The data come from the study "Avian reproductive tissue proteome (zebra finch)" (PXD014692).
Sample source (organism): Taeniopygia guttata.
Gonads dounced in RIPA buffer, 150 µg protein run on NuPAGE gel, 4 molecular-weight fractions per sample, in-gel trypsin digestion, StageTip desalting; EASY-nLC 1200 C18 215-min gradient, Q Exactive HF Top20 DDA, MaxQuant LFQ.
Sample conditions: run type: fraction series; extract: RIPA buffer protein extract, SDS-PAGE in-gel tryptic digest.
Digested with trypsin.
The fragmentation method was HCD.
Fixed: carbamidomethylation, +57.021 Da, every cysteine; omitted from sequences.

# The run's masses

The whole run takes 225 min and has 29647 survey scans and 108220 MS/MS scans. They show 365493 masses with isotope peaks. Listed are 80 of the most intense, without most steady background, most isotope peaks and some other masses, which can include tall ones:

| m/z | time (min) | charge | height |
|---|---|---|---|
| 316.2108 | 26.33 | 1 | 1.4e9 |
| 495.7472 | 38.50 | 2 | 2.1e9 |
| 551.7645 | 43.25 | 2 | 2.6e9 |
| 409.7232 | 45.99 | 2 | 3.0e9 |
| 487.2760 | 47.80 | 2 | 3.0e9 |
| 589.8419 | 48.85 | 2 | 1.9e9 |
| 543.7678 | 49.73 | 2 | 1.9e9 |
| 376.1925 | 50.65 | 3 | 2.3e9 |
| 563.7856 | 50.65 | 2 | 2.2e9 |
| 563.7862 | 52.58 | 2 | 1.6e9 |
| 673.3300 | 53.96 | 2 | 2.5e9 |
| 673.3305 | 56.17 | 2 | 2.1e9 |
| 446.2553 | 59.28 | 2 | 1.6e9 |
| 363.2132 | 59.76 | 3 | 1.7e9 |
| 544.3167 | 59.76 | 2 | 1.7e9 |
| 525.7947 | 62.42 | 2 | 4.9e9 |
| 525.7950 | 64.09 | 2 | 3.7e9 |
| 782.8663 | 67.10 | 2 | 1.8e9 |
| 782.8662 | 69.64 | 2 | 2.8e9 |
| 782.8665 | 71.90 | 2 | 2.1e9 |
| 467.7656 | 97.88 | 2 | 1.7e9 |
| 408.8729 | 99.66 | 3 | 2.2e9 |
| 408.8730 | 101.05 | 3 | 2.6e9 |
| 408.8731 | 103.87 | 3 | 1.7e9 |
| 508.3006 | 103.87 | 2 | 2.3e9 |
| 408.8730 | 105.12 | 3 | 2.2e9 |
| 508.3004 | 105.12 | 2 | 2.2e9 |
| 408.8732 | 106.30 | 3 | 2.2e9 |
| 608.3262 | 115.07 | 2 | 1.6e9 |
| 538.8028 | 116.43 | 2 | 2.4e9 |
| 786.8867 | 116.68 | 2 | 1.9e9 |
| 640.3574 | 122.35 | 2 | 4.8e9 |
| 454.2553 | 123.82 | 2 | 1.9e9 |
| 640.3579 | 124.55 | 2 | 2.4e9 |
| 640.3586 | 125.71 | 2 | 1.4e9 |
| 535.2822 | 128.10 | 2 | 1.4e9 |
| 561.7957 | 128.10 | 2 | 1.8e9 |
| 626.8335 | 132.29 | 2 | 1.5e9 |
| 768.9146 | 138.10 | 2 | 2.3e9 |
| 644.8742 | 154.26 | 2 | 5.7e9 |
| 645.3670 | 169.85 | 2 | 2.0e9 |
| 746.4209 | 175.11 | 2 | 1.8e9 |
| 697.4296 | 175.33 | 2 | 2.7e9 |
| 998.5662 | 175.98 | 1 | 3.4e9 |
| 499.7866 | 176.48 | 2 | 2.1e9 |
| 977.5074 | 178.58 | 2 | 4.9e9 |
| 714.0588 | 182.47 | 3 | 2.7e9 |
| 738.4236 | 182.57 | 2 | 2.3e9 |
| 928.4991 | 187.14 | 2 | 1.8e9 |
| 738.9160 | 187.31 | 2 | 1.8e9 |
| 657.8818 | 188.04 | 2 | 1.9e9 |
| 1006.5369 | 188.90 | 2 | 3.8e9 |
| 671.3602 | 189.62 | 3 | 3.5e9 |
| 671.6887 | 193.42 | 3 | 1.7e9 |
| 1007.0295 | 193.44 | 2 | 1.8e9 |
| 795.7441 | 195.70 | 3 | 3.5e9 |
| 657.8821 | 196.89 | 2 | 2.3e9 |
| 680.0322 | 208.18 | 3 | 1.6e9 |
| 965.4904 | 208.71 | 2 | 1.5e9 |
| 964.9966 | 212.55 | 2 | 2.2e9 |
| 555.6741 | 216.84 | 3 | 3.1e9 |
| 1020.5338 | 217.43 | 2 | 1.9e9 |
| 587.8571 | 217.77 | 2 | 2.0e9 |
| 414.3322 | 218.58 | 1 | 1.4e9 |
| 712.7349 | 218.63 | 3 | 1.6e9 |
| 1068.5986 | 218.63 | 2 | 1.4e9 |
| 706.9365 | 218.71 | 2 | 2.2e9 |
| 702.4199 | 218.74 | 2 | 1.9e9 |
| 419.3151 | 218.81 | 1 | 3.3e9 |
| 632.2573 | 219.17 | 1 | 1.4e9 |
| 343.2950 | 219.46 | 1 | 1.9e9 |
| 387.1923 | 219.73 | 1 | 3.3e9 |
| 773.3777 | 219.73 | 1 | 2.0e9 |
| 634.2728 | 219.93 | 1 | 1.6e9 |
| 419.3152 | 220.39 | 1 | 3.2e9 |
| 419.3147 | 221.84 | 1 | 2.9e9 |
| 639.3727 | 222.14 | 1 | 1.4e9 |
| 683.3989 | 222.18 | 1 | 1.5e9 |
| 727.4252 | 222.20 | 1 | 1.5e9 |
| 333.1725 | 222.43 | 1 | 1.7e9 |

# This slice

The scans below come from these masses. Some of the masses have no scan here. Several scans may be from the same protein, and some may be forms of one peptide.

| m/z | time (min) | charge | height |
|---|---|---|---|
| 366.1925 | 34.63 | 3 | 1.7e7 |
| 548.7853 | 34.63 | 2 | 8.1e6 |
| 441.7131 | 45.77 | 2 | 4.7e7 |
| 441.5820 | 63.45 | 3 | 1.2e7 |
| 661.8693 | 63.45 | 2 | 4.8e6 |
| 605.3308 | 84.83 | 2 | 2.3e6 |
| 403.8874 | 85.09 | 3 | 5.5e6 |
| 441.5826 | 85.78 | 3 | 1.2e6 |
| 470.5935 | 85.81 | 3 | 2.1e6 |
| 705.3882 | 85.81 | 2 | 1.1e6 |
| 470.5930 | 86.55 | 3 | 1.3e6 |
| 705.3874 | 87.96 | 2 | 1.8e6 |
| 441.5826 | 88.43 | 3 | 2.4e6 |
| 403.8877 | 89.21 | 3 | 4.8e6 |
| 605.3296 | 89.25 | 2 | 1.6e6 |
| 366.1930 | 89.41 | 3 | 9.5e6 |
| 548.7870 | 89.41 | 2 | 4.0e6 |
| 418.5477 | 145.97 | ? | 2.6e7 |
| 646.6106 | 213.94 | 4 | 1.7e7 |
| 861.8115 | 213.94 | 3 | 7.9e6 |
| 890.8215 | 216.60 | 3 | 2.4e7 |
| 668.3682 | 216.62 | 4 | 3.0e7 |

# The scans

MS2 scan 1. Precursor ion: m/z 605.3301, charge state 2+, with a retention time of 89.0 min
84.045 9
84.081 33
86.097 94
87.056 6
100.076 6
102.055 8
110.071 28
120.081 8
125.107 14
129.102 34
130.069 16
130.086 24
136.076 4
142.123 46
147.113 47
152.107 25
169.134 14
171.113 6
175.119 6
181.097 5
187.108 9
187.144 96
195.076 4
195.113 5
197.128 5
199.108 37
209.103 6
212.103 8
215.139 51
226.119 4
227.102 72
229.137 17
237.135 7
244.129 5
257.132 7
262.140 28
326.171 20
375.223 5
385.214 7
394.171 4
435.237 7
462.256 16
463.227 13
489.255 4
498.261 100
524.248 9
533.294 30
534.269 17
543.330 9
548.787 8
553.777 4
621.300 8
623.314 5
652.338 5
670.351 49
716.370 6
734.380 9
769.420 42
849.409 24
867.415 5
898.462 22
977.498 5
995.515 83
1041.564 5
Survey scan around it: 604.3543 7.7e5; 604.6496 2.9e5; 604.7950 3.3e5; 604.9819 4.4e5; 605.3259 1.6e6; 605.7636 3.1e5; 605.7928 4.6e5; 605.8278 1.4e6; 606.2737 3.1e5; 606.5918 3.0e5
Labelled peaks:
- y1 +K, 147.113
- y2 +D, 262.140
- y3 +L, 375.223
- y4 +S, 462.256
- y5 +A, 533.294
- y6 +H, 670.351
- y7 +V, 769.420
- y7²⁺, 385.214
- y8 +E, 898.462
- y9 +P, 995.515
- y9²⁺, 498.261
- y10²⁺ +T, 548.787
- b2 +LT, 215.139
- y1-H2O, 129.102
- y1-NH3, 130.086
- y2-H2O, 244.129
- y6-H2O, 652.338
- y9-H2O, 977.498
- y9-H2O²⁺, 489.255
- b2-H2O, 197.128
- a2, 187.144
- int. TP-CO, 171.113
- int. TP-H2O, 181.097
- int. TP, 199.108
- int. HA, 209.103
- int. PE, 227.102
- int. VH, 237.135
- int. PEV, 326.171
- int. PEVH, 463.227
- int. PEVHA, 534.269
- int. PEVHAS, 621.300
- E-H2O immonium, 84.045
- K-NH3 immonium, 84.081
- L/I immonium, 86.097
- E immonium, 102.055
- H immonium, 110.071
Sequences that fit:
  LTPEVHASLDK | 99%

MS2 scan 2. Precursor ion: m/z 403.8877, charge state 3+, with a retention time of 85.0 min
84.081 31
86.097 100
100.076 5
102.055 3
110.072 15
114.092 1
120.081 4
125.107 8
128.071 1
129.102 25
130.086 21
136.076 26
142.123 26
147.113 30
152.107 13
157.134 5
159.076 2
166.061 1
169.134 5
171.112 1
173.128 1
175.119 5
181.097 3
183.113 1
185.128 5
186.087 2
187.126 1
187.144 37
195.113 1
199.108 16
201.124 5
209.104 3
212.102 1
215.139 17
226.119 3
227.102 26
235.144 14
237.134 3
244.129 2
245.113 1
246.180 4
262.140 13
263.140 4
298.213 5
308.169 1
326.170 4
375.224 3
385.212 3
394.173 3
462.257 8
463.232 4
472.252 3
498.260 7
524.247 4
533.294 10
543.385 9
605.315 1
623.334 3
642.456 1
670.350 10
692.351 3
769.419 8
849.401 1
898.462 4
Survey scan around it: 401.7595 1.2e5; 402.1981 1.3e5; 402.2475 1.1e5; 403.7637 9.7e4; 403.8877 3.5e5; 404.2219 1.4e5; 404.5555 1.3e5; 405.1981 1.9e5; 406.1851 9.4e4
Same neutral mass as scan 1, in a different charge state, but 4 min earlier. Shared peaks include scan 1's y3, y4, y5, y6, y7, y7²⁺, y8 and y9²⁺.
Labelled peaks:
- y1 +K, 147.113
- y2 +D, 262.140
- y3 +L, 375.224
- y4 +S, 462.257
- y5 +A, 533.294
- y6 +H, 670.350
- y7 +V, 769.419
- y7²⁺, 385.212
- y8 +E, 898.462
- y9²⁺ +P, 498.260
- b2 +LT, 215.139
- y1-H2O, 129.102
- y1-NH3, 130.086
- y2-H2O, 244.129
- y2-NH3, 245.113
- a2, 187.144
- int. AS, 159.076
- int. TP-CO, 171.112
- int. SL-CO, 173.128
- int. TP-H2O, 181.097
- int. SL-H2O, 183.113
- int. TP, 199.108
- int. SL, 201.124
- int. HA, 209.104
- int. PE, 227.102
- int. VH, 237.134
- int. VHA, 308.169
- int. PEV, 326.170
- int. PEVH, 463.232
- K-NH3 immonium, 84.081
- L/I immonium, 86.097
- E immonium, 102.055
- H immonium, 110.072
Sequences that fit:
  LTPEVHASLDK | 99%

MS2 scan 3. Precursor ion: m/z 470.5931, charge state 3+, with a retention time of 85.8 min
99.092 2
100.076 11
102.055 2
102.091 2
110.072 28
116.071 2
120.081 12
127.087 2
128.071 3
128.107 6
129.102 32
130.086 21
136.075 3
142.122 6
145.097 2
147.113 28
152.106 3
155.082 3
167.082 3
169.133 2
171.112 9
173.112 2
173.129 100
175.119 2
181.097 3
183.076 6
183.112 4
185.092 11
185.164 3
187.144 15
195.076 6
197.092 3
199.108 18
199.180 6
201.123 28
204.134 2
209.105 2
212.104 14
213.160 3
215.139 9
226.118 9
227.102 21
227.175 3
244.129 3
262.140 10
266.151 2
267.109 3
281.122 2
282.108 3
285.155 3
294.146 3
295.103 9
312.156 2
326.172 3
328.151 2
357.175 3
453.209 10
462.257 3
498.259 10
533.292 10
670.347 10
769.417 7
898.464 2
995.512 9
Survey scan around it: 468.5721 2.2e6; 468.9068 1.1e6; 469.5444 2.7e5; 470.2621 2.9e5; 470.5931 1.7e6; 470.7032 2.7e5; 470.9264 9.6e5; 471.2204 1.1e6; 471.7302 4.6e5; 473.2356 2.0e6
Compared with scan 1, the neutral mass is about 200.11 Da heavier. The peaks in common include that scan's y2, y4, y5, y6, y7, y8, y9 and y9²⁺.
Labelled peaks:
- y1 +K, 147.113
- y2 +D, 262.140
- y4 +SL, 462.257
- y5 +A, 533.292
- y6 +H, 670.347
- y7 +V, 769.417
- y8 +E, 898.464
- y9 +P, 995.512
- y9²⁺, 498.259
- b2 +SL, 201.123
- y1-H2O, 129.102
- y1-NH3, 130.086
- y2-H2O, 244.129
- b2-H2O, 183.112
- a2, 173.129
- int. TP-CO, 171.112
- int. TP-H2O, 181.097
- int. LT-CO, 187.144
- int. TP, 199.108
- int. LL-CO, 199.180
- int. HA, 209.105
- int. LT, 215.139
- int. PE, 227.102
- int. LL, 227.175
- int. PEV, 326.172
- int. TPE, 328.151
- E immonium, 102.055
- H immonium, 110.072
Sequences that fit:
  SLLTPEVHASLDK | 99%

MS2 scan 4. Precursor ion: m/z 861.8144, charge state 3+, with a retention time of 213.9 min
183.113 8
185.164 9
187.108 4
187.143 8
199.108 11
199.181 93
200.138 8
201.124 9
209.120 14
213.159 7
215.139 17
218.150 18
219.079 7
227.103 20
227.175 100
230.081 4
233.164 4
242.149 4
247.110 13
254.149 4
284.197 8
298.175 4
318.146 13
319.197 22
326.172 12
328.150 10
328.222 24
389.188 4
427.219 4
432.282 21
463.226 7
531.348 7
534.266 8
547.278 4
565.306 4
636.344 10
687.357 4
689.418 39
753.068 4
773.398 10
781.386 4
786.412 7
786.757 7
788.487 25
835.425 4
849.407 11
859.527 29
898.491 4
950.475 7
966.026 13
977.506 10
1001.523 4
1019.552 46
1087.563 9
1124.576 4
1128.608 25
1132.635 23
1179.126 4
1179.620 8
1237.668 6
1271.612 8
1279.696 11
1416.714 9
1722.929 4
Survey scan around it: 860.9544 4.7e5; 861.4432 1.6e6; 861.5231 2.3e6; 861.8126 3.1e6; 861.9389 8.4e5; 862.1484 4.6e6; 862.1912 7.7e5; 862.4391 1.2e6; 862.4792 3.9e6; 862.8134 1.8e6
Labelled peaks:
- y2 +AK, 218.150
- y3 +T, 319.197
- y4 +L, 432.282
- y5 +V, 531.348
- y7 +GT, 689.418
- y8 +V, 788.487
- y9 +A, 859.527
- y10 +C, 1019.552
- y11 +L, 1132.635
- y12 +F, 1279.696
- y16, 1722.929
- y18²⁺ +HA, 966.026
- y21²⁺ +PEV, 1128.608
- y22²⁺ +T, 1179.126
- b2 +LL, 227.175
- b3 +T, 328.222
- y2-H2O, 200.138
- y2-NH3, 201.124
- a2, 199.181
- int. VL-CO, 185.164
- int. LT-CO, 187.143
- int. TP, 199.108
- int. VL, 213.159
- int. LT, 215.139
- int. PE, 227.103
- int. PEV, 326.172
- int. TPE, 328.150
- int. TPEV, 427.219
- int. PEVHA, 534.266
- y22²⁺ iso1, 1179.620
Sequences that fit:
  LLTPEVHASLDKFLCAVGTVLTAK | 99%

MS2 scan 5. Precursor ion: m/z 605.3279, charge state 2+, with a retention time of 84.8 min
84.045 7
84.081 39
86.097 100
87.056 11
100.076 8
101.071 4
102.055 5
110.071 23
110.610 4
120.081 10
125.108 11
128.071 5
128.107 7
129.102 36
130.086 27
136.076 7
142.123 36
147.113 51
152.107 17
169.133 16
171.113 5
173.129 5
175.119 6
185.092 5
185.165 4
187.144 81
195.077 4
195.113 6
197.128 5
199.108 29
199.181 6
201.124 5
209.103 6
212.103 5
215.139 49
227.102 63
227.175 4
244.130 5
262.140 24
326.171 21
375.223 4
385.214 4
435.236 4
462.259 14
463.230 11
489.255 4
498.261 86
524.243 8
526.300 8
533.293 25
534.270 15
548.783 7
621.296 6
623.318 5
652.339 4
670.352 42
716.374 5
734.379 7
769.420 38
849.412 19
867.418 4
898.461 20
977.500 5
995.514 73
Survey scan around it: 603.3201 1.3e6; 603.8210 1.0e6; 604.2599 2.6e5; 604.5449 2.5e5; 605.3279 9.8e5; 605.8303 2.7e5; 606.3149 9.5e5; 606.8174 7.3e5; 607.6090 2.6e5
Same neutral mass as scan 2, in a different charge state and at about the same time. The peaks in common include scan 2's y3, y4, y5, y6, y7, y7²⁺, y8 and y9²⁺.
Labelled peaks:
- y1 +K, 147.113
- y2 +D, 262.140
- y3 +L, 375.223
- y4 +S, 462.259
- y5 +A, 533.293
- y6 +H, 670.352
- y7 +V, 769.420
- y7²⁺, 385.214
- y8 +E, 898.461
- y9 +P, 995.514
- y9²⁺, 498.261
- y10²⁺ +T, 548.783
- b2 +LT, 215.139
- y1-H2O, 129.102
- y1-NH3, 130.086
- y2-H2O, 244.130
- y6-H2O, 652.339
- y9-H2O, 977.500
- y9-H2O²⁺, 489.255
- b2-H2O, 197.128
- a2, 187.144
- int. TP-CO, 171.113
- int. SL-CO, 173.129
- int. TP, 199.108
- int. SL, 201.124
- int. HA, 209.103
- int. PE, 227.102
- int. PEV, 326.171
- int. PEVH, 463.230
- int. PEVHA, 534.270
- int. PEVHAS, 621.296
- E-H2O immonium, 84.045
- K-NH3 immonium, 84.081
- L/I immonium, 86.097
- E immonium, 102.055
- H immonium, 110.071
Sequences that fit:
  LTPEVHASLDK | 99%

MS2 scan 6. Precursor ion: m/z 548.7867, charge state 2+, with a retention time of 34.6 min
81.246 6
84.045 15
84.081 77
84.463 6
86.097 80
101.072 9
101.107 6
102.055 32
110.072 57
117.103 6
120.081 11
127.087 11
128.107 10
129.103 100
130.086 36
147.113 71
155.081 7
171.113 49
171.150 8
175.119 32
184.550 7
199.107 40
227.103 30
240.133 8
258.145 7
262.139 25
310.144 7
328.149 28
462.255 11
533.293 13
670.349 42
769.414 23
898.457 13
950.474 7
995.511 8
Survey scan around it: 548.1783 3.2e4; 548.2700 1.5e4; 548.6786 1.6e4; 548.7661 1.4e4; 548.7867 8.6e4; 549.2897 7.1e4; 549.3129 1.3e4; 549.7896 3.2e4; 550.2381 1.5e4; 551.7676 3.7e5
Relative to scan 5, this peptide measures about 113.08 Da lighter. The peaks in common include that scan's y1, y2, y4, y5, y6, y7, y8 and y9.
Labelled peaks:
- y1 +K, 147.113
- y2 +D, 262.139
- y4 +SL, 462.255
- y5 +A, 533.293
- y6 +H, 670.349
- y7 +V, 769.414
- y8 +E, 898.457
- y9 +P, 995.511
- b2 +TP, 199.107
- b3 +E, 328.149
- y1-H2O, 129.103
- y1-NH3, 130.086
- y5-H2O²⁺, 258.145
- b3-H2O, 310.144
- a2, 171.113
- int. PE, 227.103
- E-H2O immonium, 84.045
- K-NH3 immonium, 84.081
- L/I immonium, 86.097
- K immonium, 101.107
- E immonium, 102.055
- H immonium, 110.072
Sequences that fit:
  TPEVHASLDK | 99%

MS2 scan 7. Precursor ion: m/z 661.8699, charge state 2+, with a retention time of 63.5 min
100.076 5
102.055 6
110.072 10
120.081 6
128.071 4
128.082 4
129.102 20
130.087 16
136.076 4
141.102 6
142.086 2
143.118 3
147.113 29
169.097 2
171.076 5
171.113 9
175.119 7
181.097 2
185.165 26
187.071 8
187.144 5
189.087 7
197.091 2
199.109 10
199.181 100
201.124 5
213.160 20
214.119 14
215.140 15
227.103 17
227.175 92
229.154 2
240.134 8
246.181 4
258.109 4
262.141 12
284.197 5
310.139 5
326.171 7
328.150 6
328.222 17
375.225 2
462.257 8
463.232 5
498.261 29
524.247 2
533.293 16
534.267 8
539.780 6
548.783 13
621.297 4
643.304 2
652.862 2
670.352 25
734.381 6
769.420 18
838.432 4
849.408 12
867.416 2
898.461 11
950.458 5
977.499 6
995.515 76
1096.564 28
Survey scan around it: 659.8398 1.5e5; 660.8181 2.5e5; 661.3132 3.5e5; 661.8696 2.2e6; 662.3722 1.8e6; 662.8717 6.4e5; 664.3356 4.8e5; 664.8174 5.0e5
Compared with scan 3, this peptide measures about 87.03 Da lighter. Shared peaks include scan 3's y2, y4, y5, y6, y7, y8, y9 and y9²⁺.
Labelled peaks:
- y1 +K, 147.113
- y2 +D, 262.141
- y3 +L, 375.225
- y4 +S, 462.257
- y5 +A, 533.293
- y6 +H, 670.352
- y7 +V, 769.420
- y8 +E, 898.461
- y9 +P, 995.515
- y9²⁺, 498.261
- y10 +T, 1096.564
- y10²⁺, 548.783
- b2 +LL, 227.175
- b3 +T, 328.222
- y1-H2O, 129.102
- y1-NH3, 130.087
- y9-H2O, 977.499
- y10-H2O²⁺, 539.780
- a2, 199.181
- p-H2O²⁺, 652.862
- int. TP-CO, 171.113
- int. TP-H2O, 181.097
- int. LT-CO, 187.144
- int. TP, 199.109
- int. SL, 201.124
- int. LT, 215.140
- int. PE, 227.103
- int. TPE-H2O, 310.139
- int. PEV, 326.171
- int. TPE, 328.150
- int. PEVH, 463.232
- int. PEVHA, 534.267
- int. PEVHAS, 621.297
- E immonium, 102.055
- H immonium, 110.072
Sequences that fit:
  LLTPEVHASLDK | 99%

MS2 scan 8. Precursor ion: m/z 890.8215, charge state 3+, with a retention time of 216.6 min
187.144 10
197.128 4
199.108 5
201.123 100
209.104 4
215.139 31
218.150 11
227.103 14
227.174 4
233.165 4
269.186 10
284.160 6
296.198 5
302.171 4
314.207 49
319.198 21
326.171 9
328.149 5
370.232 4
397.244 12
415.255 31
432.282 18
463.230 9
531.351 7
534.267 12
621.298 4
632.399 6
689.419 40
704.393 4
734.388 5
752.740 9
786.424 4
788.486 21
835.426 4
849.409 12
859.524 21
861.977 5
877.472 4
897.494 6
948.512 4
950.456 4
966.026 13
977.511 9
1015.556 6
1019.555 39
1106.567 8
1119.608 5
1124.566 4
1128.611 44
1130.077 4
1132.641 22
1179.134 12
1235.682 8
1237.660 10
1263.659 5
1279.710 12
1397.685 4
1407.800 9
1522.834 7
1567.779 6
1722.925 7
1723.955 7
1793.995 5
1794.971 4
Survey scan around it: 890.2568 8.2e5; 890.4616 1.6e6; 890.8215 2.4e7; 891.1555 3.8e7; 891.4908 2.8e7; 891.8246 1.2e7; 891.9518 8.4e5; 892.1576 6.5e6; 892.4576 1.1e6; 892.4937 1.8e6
Relative to scan 4, this peptide measures about 87.02 Da heavier. Recurring here: that scan's y8, y9, y10, y11, y12, y18²⁺, y21²⁺ and y22²⁺.
Labelled peaks:
- y2 +AK, 218.150
- y3 +T, 319.198
- y4 +L, 432.282
- y5 +V, 531.351
- y6 +T, 632.399
- y7 +G, 689.419
- y8 +V, 788.486
- y9 +A, 859.524
- y10 +C, 1019.555
- y11 +L, 1132.641
- y12 +F, 1279.710
- y13 +K, 1407.800
- y14 +D, 1522.834
- y16²⁺ +SL, 861.977
- y17 +A, 1793.995
- y17²⁺, 897.494
- y18²⁺ +H, 966.026
- y19²⁺ +V, 1015.556
- y21²⁺ +PE, 1128.611
- y22²⁺ +T, 1179.134
- y22³⁺, 786.424
- y23²⁺ +L, 1235.682
- b2 +SL, 201.123
- b3 +L, 314.207
- b4 +T, 415.255
- b8, 877.472
- b9 +A, 948.512
- b12 +SLD, 1263.659
- y3-NH3, 302.171
- y21-H2O²⁺, 1119.608
- b3-H2O, 296.198
- b4-H2O, 397.244
- int. LT-CO, 187.144
- int. LT-H2O, 197.128
- int. TP, 199.108
- int. HA, 209.104
- int. LT, 215.139
- int. PE, 227.103
- int. LL, 227.174
- int. PEV, 326.171
- int. TPE, 328.149
- int. PEVH, 463.230
- int. PEVHA, 534.267
- int. PEVHAS, 621.298
Sequences that fit:
  SLLTPEVHASLDKFLCAVGTVLTAK | 99%

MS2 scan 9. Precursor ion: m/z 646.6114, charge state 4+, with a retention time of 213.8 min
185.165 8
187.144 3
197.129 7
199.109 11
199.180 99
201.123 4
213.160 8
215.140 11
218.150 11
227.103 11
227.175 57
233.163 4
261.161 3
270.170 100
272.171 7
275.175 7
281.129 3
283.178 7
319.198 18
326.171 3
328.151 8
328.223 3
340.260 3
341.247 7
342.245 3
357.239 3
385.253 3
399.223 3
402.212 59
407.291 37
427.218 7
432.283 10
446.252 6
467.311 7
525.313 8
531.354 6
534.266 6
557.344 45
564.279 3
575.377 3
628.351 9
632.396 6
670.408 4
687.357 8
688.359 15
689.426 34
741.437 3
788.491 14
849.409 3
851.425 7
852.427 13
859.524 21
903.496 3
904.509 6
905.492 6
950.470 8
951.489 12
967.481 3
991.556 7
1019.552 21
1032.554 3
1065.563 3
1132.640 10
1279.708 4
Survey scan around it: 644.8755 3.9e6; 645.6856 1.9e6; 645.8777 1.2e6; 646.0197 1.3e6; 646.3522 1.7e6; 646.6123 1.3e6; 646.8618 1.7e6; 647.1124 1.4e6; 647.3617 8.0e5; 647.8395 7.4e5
The same neutral mass as scan 4, in a different charge state and at about the same time. Recurring here: that scan's y4, y5, y7, y8, y9, y10, y11 and y12.
Labelled peaks:
- y2 +AK, 218.150
- y3 +T, 319.198
- y4 +L, 432.283
- y5 +V, 531.354
- y6 +T, 632.396
- y7 +G, 689.426
- y8 +V, 788.491
- y9 +A, 859.524
- y10 +C, 1019.552
- y11 +L, 1132.640
- y12 +F, 1279.708
- b2 +LL, 227.175
- b3 +T, 328.223
- y2-NH3, 201.123
- a2, 199.180
- int. PEV, 326.171
- int. TPE, 328.151
- int. TPEV, 427.218
- int. PEVHA, 534.266
Sequences that fit:
  LLTPEVHASLDKFLCAVGTVLTAK | 99%

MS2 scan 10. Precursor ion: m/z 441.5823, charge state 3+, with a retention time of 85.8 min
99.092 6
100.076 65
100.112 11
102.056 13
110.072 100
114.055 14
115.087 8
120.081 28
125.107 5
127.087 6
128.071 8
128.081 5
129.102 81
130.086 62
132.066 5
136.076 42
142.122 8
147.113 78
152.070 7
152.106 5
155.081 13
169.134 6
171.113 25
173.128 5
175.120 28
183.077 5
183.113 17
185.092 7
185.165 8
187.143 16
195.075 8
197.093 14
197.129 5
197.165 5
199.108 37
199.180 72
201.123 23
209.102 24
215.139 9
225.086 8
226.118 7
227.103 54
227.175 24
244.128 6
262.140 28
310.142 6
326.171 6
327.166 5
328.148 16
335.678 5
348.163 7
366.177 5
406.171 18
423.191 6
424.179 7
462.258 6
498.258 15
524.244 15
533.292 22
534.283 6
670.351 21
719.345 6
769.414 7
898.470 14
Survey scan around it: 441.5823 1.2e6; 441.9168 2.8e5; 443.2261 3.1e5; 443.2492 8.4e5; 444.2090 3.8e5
The same neutral mass as scan 7, in a different charge state, but 22 min later. Shared peaks include scan 7's y1, y2, y4, y5, y6, y7, y8 and y9²⁺.
Labelled peaks:
- y1 +K, 147.113
- y2 +D, 262.140
- y4 +SL, 462.258
- y5 +A, 533.292
- y6 +H, 670.351
- y6²⁺, 335.678
- y7 +V, 769.414
- y8 +E, 898.470
- y9²⁺ +P, 498.258
- b2 +LL, 227.175
- y1-H2O, 129.102
- y1-NH3, 130.086
- y2-H2O, 244.128
- y6-NH3²⁺, 327.166
- a2, 199.180
- int. PEV, 326.171
- int. TPE, 328.148
- int. EVH-H2O, 348.163
- int. EVH, 366.177
- E immonium, 102.056
- H immonium, 110.072
Sequences that fit:
  LLTPEVHASLDK | 99%

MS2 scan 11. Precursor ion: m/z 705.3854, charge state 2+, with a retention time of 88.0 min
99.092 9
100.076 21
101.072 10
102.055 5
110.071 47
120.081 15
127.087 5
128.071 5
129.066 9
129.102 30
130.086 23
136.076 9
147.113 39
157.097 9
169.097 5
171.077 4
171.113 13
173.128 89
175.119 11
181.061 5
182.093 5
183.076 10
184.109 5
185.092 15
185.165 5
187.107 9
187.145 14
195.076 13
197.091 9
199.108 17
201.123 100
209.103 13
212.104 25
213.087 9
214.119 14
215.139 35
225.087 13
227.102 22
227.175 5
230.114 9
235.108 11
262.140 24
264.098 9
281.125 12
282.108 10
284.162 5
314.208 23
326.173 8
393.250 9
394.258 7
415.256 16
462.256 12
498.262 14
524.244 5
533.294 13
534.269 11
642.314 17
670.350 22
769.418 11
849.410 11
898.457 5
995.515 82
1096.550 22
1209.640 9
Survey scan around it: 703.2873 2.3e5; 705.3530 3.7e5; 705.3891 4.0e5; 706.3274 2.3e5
Same neutral mass as scan 3, at another charge, but 2 min later. The peaks in common include that scan's y2, y4, y5, y6, y7, y8, y9 and y9²⁺.
Labelled peaks:
- y1 +K, 147.113
- y2 +D, 262.140
- y4 +SL, 462.256
- y5 +A, 533.294
- y6 +H, 670.350
- y7 +V, 769.418
- y8 +E, 898.457
- y9 +P, 995.515
- y9²⁺, 498.262
- y10 +T, 1096.550
- y11 +L, 1209.640
- b2 +SL, 201.123
- b3 +L, 314.208
- b4 +T, 415.256
- y1-H2O, 129.102
- y1-NH3, 130.086
- a2, 173.128
- int. TP-CO, 171.113
- int. LT-CO, 187.145
- int. TP, 199.108
- int. HA, 209.103
- int. LT, 215.139
- int. PE, 227.102
- int. LL, 227.175
- int. PEV, 326.173
- int. PEVHA, 534.269
- E immonium, 102.055
- H immonium, 110.071
Sequences that fit:
  SLLTPEVHASLDK | 99%

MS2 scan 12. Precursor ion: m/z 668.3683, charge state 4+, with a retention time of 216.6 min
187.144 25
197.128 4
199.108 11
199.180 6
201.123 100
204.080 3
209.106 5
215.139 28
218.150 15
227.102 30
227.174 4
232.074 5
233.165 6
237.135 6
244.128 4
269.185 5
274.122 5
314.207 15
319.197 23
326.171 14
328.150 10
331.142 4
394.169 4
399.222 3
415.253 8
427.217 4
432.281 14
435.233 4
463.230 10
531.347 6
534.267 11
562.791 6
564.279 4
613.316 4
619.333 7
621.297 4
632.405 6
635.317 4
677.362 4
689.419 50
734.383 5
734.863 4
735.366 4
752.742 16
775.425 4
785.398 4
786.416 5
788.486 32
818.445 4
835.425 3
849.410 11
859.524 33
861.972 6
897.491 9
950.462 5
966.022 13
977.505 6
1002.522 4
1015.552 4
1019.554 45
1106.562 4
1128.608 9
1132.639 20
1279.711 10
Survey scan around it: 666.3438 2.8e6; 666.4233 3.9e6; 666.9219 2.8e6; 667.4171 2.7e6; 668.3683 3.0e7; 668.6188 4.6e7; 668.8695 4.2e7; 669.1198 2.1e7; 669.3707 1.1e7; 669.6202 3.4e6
The same neutral mass as scan 8, at another charge and at about the same time. Shared peaks include scan 8's y11, y12, y16²⁺, y17²⁺, y18²⁺, y19²⁺, y21²⁺ and y22³⁺.
Labelled peaks:
- y2 +AK, 218.150
- y3 +T, 319.197
- y4 +L, 432.281
- y5 +V, 531.347
- y6 +T, 632.405
- y7 +G, 689.419
- y8 +V, 788.486
- y9 +A, 859.524
- y10 +C, 1019.554
- y11 +L, 1132.639
- y12 +F, 1279.711
- y16²⁺, 861.972
- y17²⁺ +A, 897.491
- y18²⁺ +H, 966.022
- y19²⁺ +V, 1015.552
- y19³⁺, 677.362
- y21²⁺ +PE, 1128.608
- y21³⁺, 752.742
- y22³⁺ +T, 786.416
- b2 +SL, 201.123
- b3 +L, 314.207
- b4 +T, 415.253
- y10-NH3, 1002.522
- int. LT-CO, 187.144
- int. LT-H2O, 197.128
- int. TP, 199.108
- int. LL-CO, 199.180
- int. CA-CO, 204.080
- int. LT, 215.139
- int. PE, 227.102
- int. LL, 227.174
- int. CA, 232.074
- int. VH, 237.135
- int. DK, 244.128
- int. LC, 274.122
- int. PEV, 326.171
- int. TPE, 328.150
- int. CAV, 331.142
- int. TPEV, 427.217
- int. PEVH, 463.230
- int. PEVHA, 534.267
- int. PEVHAS, 621.297
Sequences that fit:
  SLLTPEVHASLDKFLCAVGTVLTAK | 99%

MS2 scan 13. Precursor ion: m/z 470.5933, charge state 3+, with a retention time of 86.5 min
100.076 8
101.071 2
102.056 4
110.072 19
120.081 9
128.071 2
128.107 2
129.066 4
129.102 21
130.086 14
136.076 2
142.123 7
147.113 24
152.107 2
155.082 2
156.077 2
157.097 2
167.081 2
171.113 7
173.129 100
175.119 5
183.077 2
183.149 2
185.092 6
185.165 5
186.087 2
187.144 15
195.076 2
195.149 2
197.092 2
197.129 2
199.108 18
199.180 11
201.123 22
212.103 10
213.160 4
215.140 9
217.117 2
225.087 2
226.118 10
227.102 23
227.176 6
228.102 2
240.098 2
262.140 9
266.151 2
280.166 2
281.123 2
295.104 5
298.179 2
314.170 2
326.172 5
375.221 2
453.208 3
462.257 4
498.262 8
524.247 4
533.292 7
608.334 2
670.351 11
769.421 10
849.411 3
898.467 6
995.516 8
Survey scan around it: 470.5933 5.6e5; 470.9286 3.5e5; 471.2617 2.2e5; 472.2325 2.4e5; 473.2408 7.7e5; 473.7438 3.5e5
The same precursor as scan 3. Recurring here: that scan's y2, y4, y5, y6, y7, y8, y9 and y9²⁺.
Labelled peaks:
- y1 +K, 147.113
- y2 +D, 262.140
- y3 +L, 375.221
- y4 +S, 462.257
- y5 +A, 533.292
- y6 +H, 670.351
- y7 +V, 769.421
- y8 +E, 898.467
- y9 +P, 995.516
- y9²⁺, 498.262
- b2 +SL, 201.123
- y1-H2O, 129.102
- y1-NH3, 130.086
- a2, 173.129
- int. TP-CO, 171.113
- int. LT-CO, 187.144
- int. LT-H2O, 197.129
- int. TP, 199.108
- int. LL-CO, 199.180
- int. LT, 215.140
- int. PE, 227.102
- int. LL, 227.176
- int. PEV, 326.172
- E immonium, 102.056
- H immonium, 110.072
Sequences that fit:
  SLLTPEVHASLDK | 99%

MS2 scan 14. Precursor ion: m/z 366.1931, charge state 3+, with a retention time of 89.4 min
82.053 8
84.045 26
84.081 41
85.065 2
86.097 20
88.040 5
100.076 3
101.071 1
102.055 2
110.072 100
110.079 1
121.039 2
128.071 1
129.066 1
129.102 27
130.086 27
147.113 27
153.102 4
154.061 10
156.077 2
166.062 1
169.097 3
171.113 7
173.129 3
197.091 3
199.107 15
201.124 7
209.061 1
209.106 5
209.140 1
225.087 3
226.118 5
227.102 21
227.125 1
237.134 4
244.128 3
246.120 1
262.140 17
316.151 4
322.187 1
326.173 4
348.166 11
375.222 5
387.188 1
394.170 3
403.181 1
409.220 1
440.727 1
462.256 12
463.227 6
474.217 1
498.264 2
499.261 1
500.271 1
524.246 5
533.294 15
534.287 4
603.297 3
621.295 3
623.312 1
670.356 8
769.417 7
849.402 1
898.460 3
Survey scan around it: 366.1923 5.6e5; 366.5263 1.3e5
The same neutral mass as scan 6, in a different charge state, but 55 min later. Shared peaks include that scan's b2, y1, y2, y4, y5, y6, y7 and y8.
Labelled peaks:
- y1 +K, 147.113
- y2 +D, 262.140
- y3 +L, 375.222
- y4 +S, 462.256
- y5 +A, 533.294
- y6 +H, 670.356
- y7 +V, 769.417
- y8 +E, 898.460
- y9²⁺ +P, 498.264
- b2 +TP, 199.107
- y1-H2O, 129.102
- y1-NH3, 130.086
- y2-H2O, 244.128
- y8-H2O²⁺, 440.727
- b8-H2O²⁺, 409.220
- a2, 171.113
- int. SL-CO, 173.129
- int. SL, 201.124
- int. VH-CO, 209.140
- int. PE, 227.102
- int. VH, 237.134
- int. SLD, 316.151
- int. PEV, 326.173
- int. ASLD, 387.188
- int. PEVH, 463.227
- int. PEVHAS, 621.295
- E-H2O immonium, 84.045
- K-NH3 immonium, 84.081
- L/I immonium, 86.097
- D immonium, 88.040
- E immonium, 102.055
- H immonium, 110.072
Sequences that fit:
  TPEVHASLDK | 99%

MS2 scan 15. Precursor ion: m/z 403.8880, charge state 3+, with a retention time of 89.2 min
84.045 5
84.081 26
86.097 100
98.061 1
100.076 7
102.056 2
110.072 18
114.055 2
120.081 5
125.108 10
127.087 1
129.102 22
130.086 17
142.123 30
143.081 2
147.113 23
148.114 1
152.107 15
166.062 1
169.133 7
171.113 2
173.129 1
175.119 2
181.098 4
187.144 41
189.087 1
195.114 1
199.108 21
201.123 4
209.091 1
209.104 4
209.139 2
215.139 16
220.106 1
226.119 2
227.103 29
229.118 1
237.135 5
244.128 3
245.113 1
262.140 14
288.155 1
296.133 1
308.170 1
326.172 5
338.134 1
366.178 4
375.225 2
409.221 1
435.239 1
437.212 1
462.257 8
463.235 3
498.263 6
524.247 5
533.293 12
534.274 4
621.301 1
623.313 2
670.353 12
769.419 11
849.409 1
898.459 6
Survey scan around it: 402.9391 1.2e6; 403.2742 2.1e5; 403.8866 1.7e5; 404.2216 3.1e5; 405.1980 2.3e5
Same precursor as scan 2, but 4 min later. Shared peaks include scan 2's y2, y3, y4, y5, y6, y7, y8 and y9²⁺.
Labelled peaks:
- y1 +K, 147.113
- y2 +D, 262.140
- y3 +L, 375.225
- y4 +S, 462.257
- y5 +A, 533.293
- y6 +H, 670.353
- y7 +V, 769.419
- y8 +E, 898.459
- y9²⁺ +P, 498.263
- b2 +LT, 215.139
- y1-H2O, 129.102
- y1-NH3, 130.086
- y2-H2O, 244.128
- y2-NH3, 245.113
- a2, 187.144
- int. TP-CO, 171.113
- int. SL-CO, 173.129
- int. TP-H2O, 181.098
- int. TP, 199.108
- int. SL, 201.123
- int. PE-H2O, 209.091
- int. HA, 209.104
- int. VH-CO, 209.139
- int. PE, 227.103
- int. EV, 229.118
- int. VH, 237.135
- int. HAS, 296.133
- int. VHA, 308.170
- int. PEV, 326.172
- int. EVH, 366.178
- int. HASL, 409.221
- int. EVHA, 437.212
- int. PEVHAS, 621.301
- E-H2O immonium, 84.045
- K-NH3 immonium, 84.081
- L/I immonium, 86.097
- E immonium, 102.056
- H immonium, 110.072
- y1 iso1, 148.114
Sequences that fit:
  LTPEVHASLDK | 99%

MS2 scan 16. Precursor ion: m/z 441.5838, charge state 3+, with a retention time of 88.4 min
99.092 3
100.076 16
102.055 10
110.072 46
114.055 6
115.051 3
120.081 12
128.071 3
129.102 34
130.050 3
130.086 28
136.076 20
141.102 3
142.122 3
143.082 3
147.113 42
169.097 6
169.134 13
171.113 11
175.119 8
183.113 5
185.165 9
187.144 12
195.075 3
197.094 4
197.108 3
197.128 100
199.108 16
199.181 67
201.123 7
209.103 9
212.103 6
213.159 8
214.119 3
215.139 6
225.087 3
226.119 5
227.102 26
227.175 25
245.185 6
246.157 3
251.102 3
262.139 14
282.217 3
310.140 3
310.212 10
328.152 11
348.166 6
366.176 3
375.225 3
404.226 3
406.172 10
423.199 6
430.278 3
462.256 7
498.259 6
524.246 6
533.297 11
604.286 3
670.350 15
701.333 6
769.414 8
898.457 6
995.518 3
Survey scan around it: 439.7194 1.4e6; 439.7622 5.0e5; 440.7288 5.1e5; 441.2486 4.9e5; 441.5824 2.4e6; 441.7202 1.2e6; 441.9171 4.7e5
The same neutral mass as scan 7, at another charge, but 25 min later. Shared peaks include that scan's y3, y4, y5, y6, y7, y8, y9 and y9²⁺.
Labelled peaks:
- y1 +K, 147.113
- y2 +D, 262.139
- y3 +L, 375.225
- y4 +S, 462.256
- y5 +A, 533.297
- y6 +H, 670.350
- y7 +V, 769.414
- y8 +E, 898.457
- y9 +P, 995.518
- y9²⁺, 498.259
- b2 +LL, 227.175
- y1-H2O, 129.102
- y1-NH3, 130.086
- b3-H2O, 310.212
- a2, 199.181
- int. TPE-H2O, 310.140
- int. TPE, 328.152
- int. EVH-H2O, 348.166
- int. EVH, 366.176
- E immonium, 102.055
- H immonium, 110.072
Sequences that fit:
  LLTPEVHASLDK | 99%

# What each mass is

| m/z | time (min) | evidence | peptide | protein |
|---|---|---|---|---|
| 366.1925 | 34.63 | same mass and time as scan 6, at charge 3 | TPEVHASLDK | HBAA (or a close relative) |
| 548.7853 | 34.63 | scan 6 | TPEVHASLDK | HBAA (or a close relative) |
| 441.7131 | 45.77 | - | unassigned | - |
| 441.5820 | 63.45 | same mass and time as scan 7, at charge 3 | LLTPEVHASLDK | HBAA (or a close relative) |
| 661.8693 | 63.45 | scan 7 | LLTPEVHASLDK | HBAA (or a close relative) |
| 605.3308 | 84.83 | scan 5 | LTPEVHASLDK | HBAA (or a close relative) |
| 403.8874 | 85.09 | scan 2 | LTPEVHASLDK | HBAA (or a close relative) |
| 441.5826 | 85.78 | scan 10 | LLTPEVHASLDK | HBAA (or a close relative) |
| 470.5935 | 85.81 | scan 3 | SLLTPEVHASLDK | HBAA (or a close relative) |
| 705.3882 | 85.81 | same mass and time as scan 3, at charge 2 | SLLTPEVHASLDK | HBAA (or a close relative) |
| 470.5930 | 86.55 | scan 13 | SLLTPEVHASLDK | HBAA (or a close relative) |
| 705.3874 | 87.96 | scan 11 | SLLTPEVHASLDK | HBAA (or a close relative) |
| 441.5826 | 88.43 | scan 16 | LLTPEVHASLDK | HBAA (or a close relative) |
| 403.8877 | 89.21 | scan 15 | LTPEVHASLDK | HBAA (or a close relative) |
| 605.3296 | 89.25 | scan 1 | LTPEVHASLDK | HBAA (or a close relative) |
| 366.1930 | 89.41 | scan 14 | TPEVHASLDK | HBAA (or a close relative) |
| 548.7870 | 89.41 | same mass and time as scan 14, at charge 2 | TPEVHASLDK | HBAA (or a close relative) |
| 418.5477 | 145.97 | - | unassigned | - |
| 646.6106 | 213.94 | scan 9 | LLTPEVHASLDKFLCAVGTVLTAK | HBAA (or a close relative) |
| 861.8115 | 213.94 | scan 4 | LLTPEVHASLDKFLCAVGTVLTAK | HBAA (or a close relative) |
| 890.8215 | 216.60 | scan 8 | SLLTPEVHASLDKFLCAVGTVLTAK | HBAA (or a close relative) |
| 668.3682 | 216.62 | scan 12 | SLLTPEVHASLDKFLCAVGTVLTAK | HBAA (or a close relative) |

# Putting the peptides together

- Scans 1, 2, 3, 4, 5, 6, 7, 8, 9, 10, 11, 12, 13, 14, 15 and 16: 6 peptides of Hemoglobin alpha, subunit A (HBAA, B5G3P7). These scans cover residues 116-140 of its 142 residues.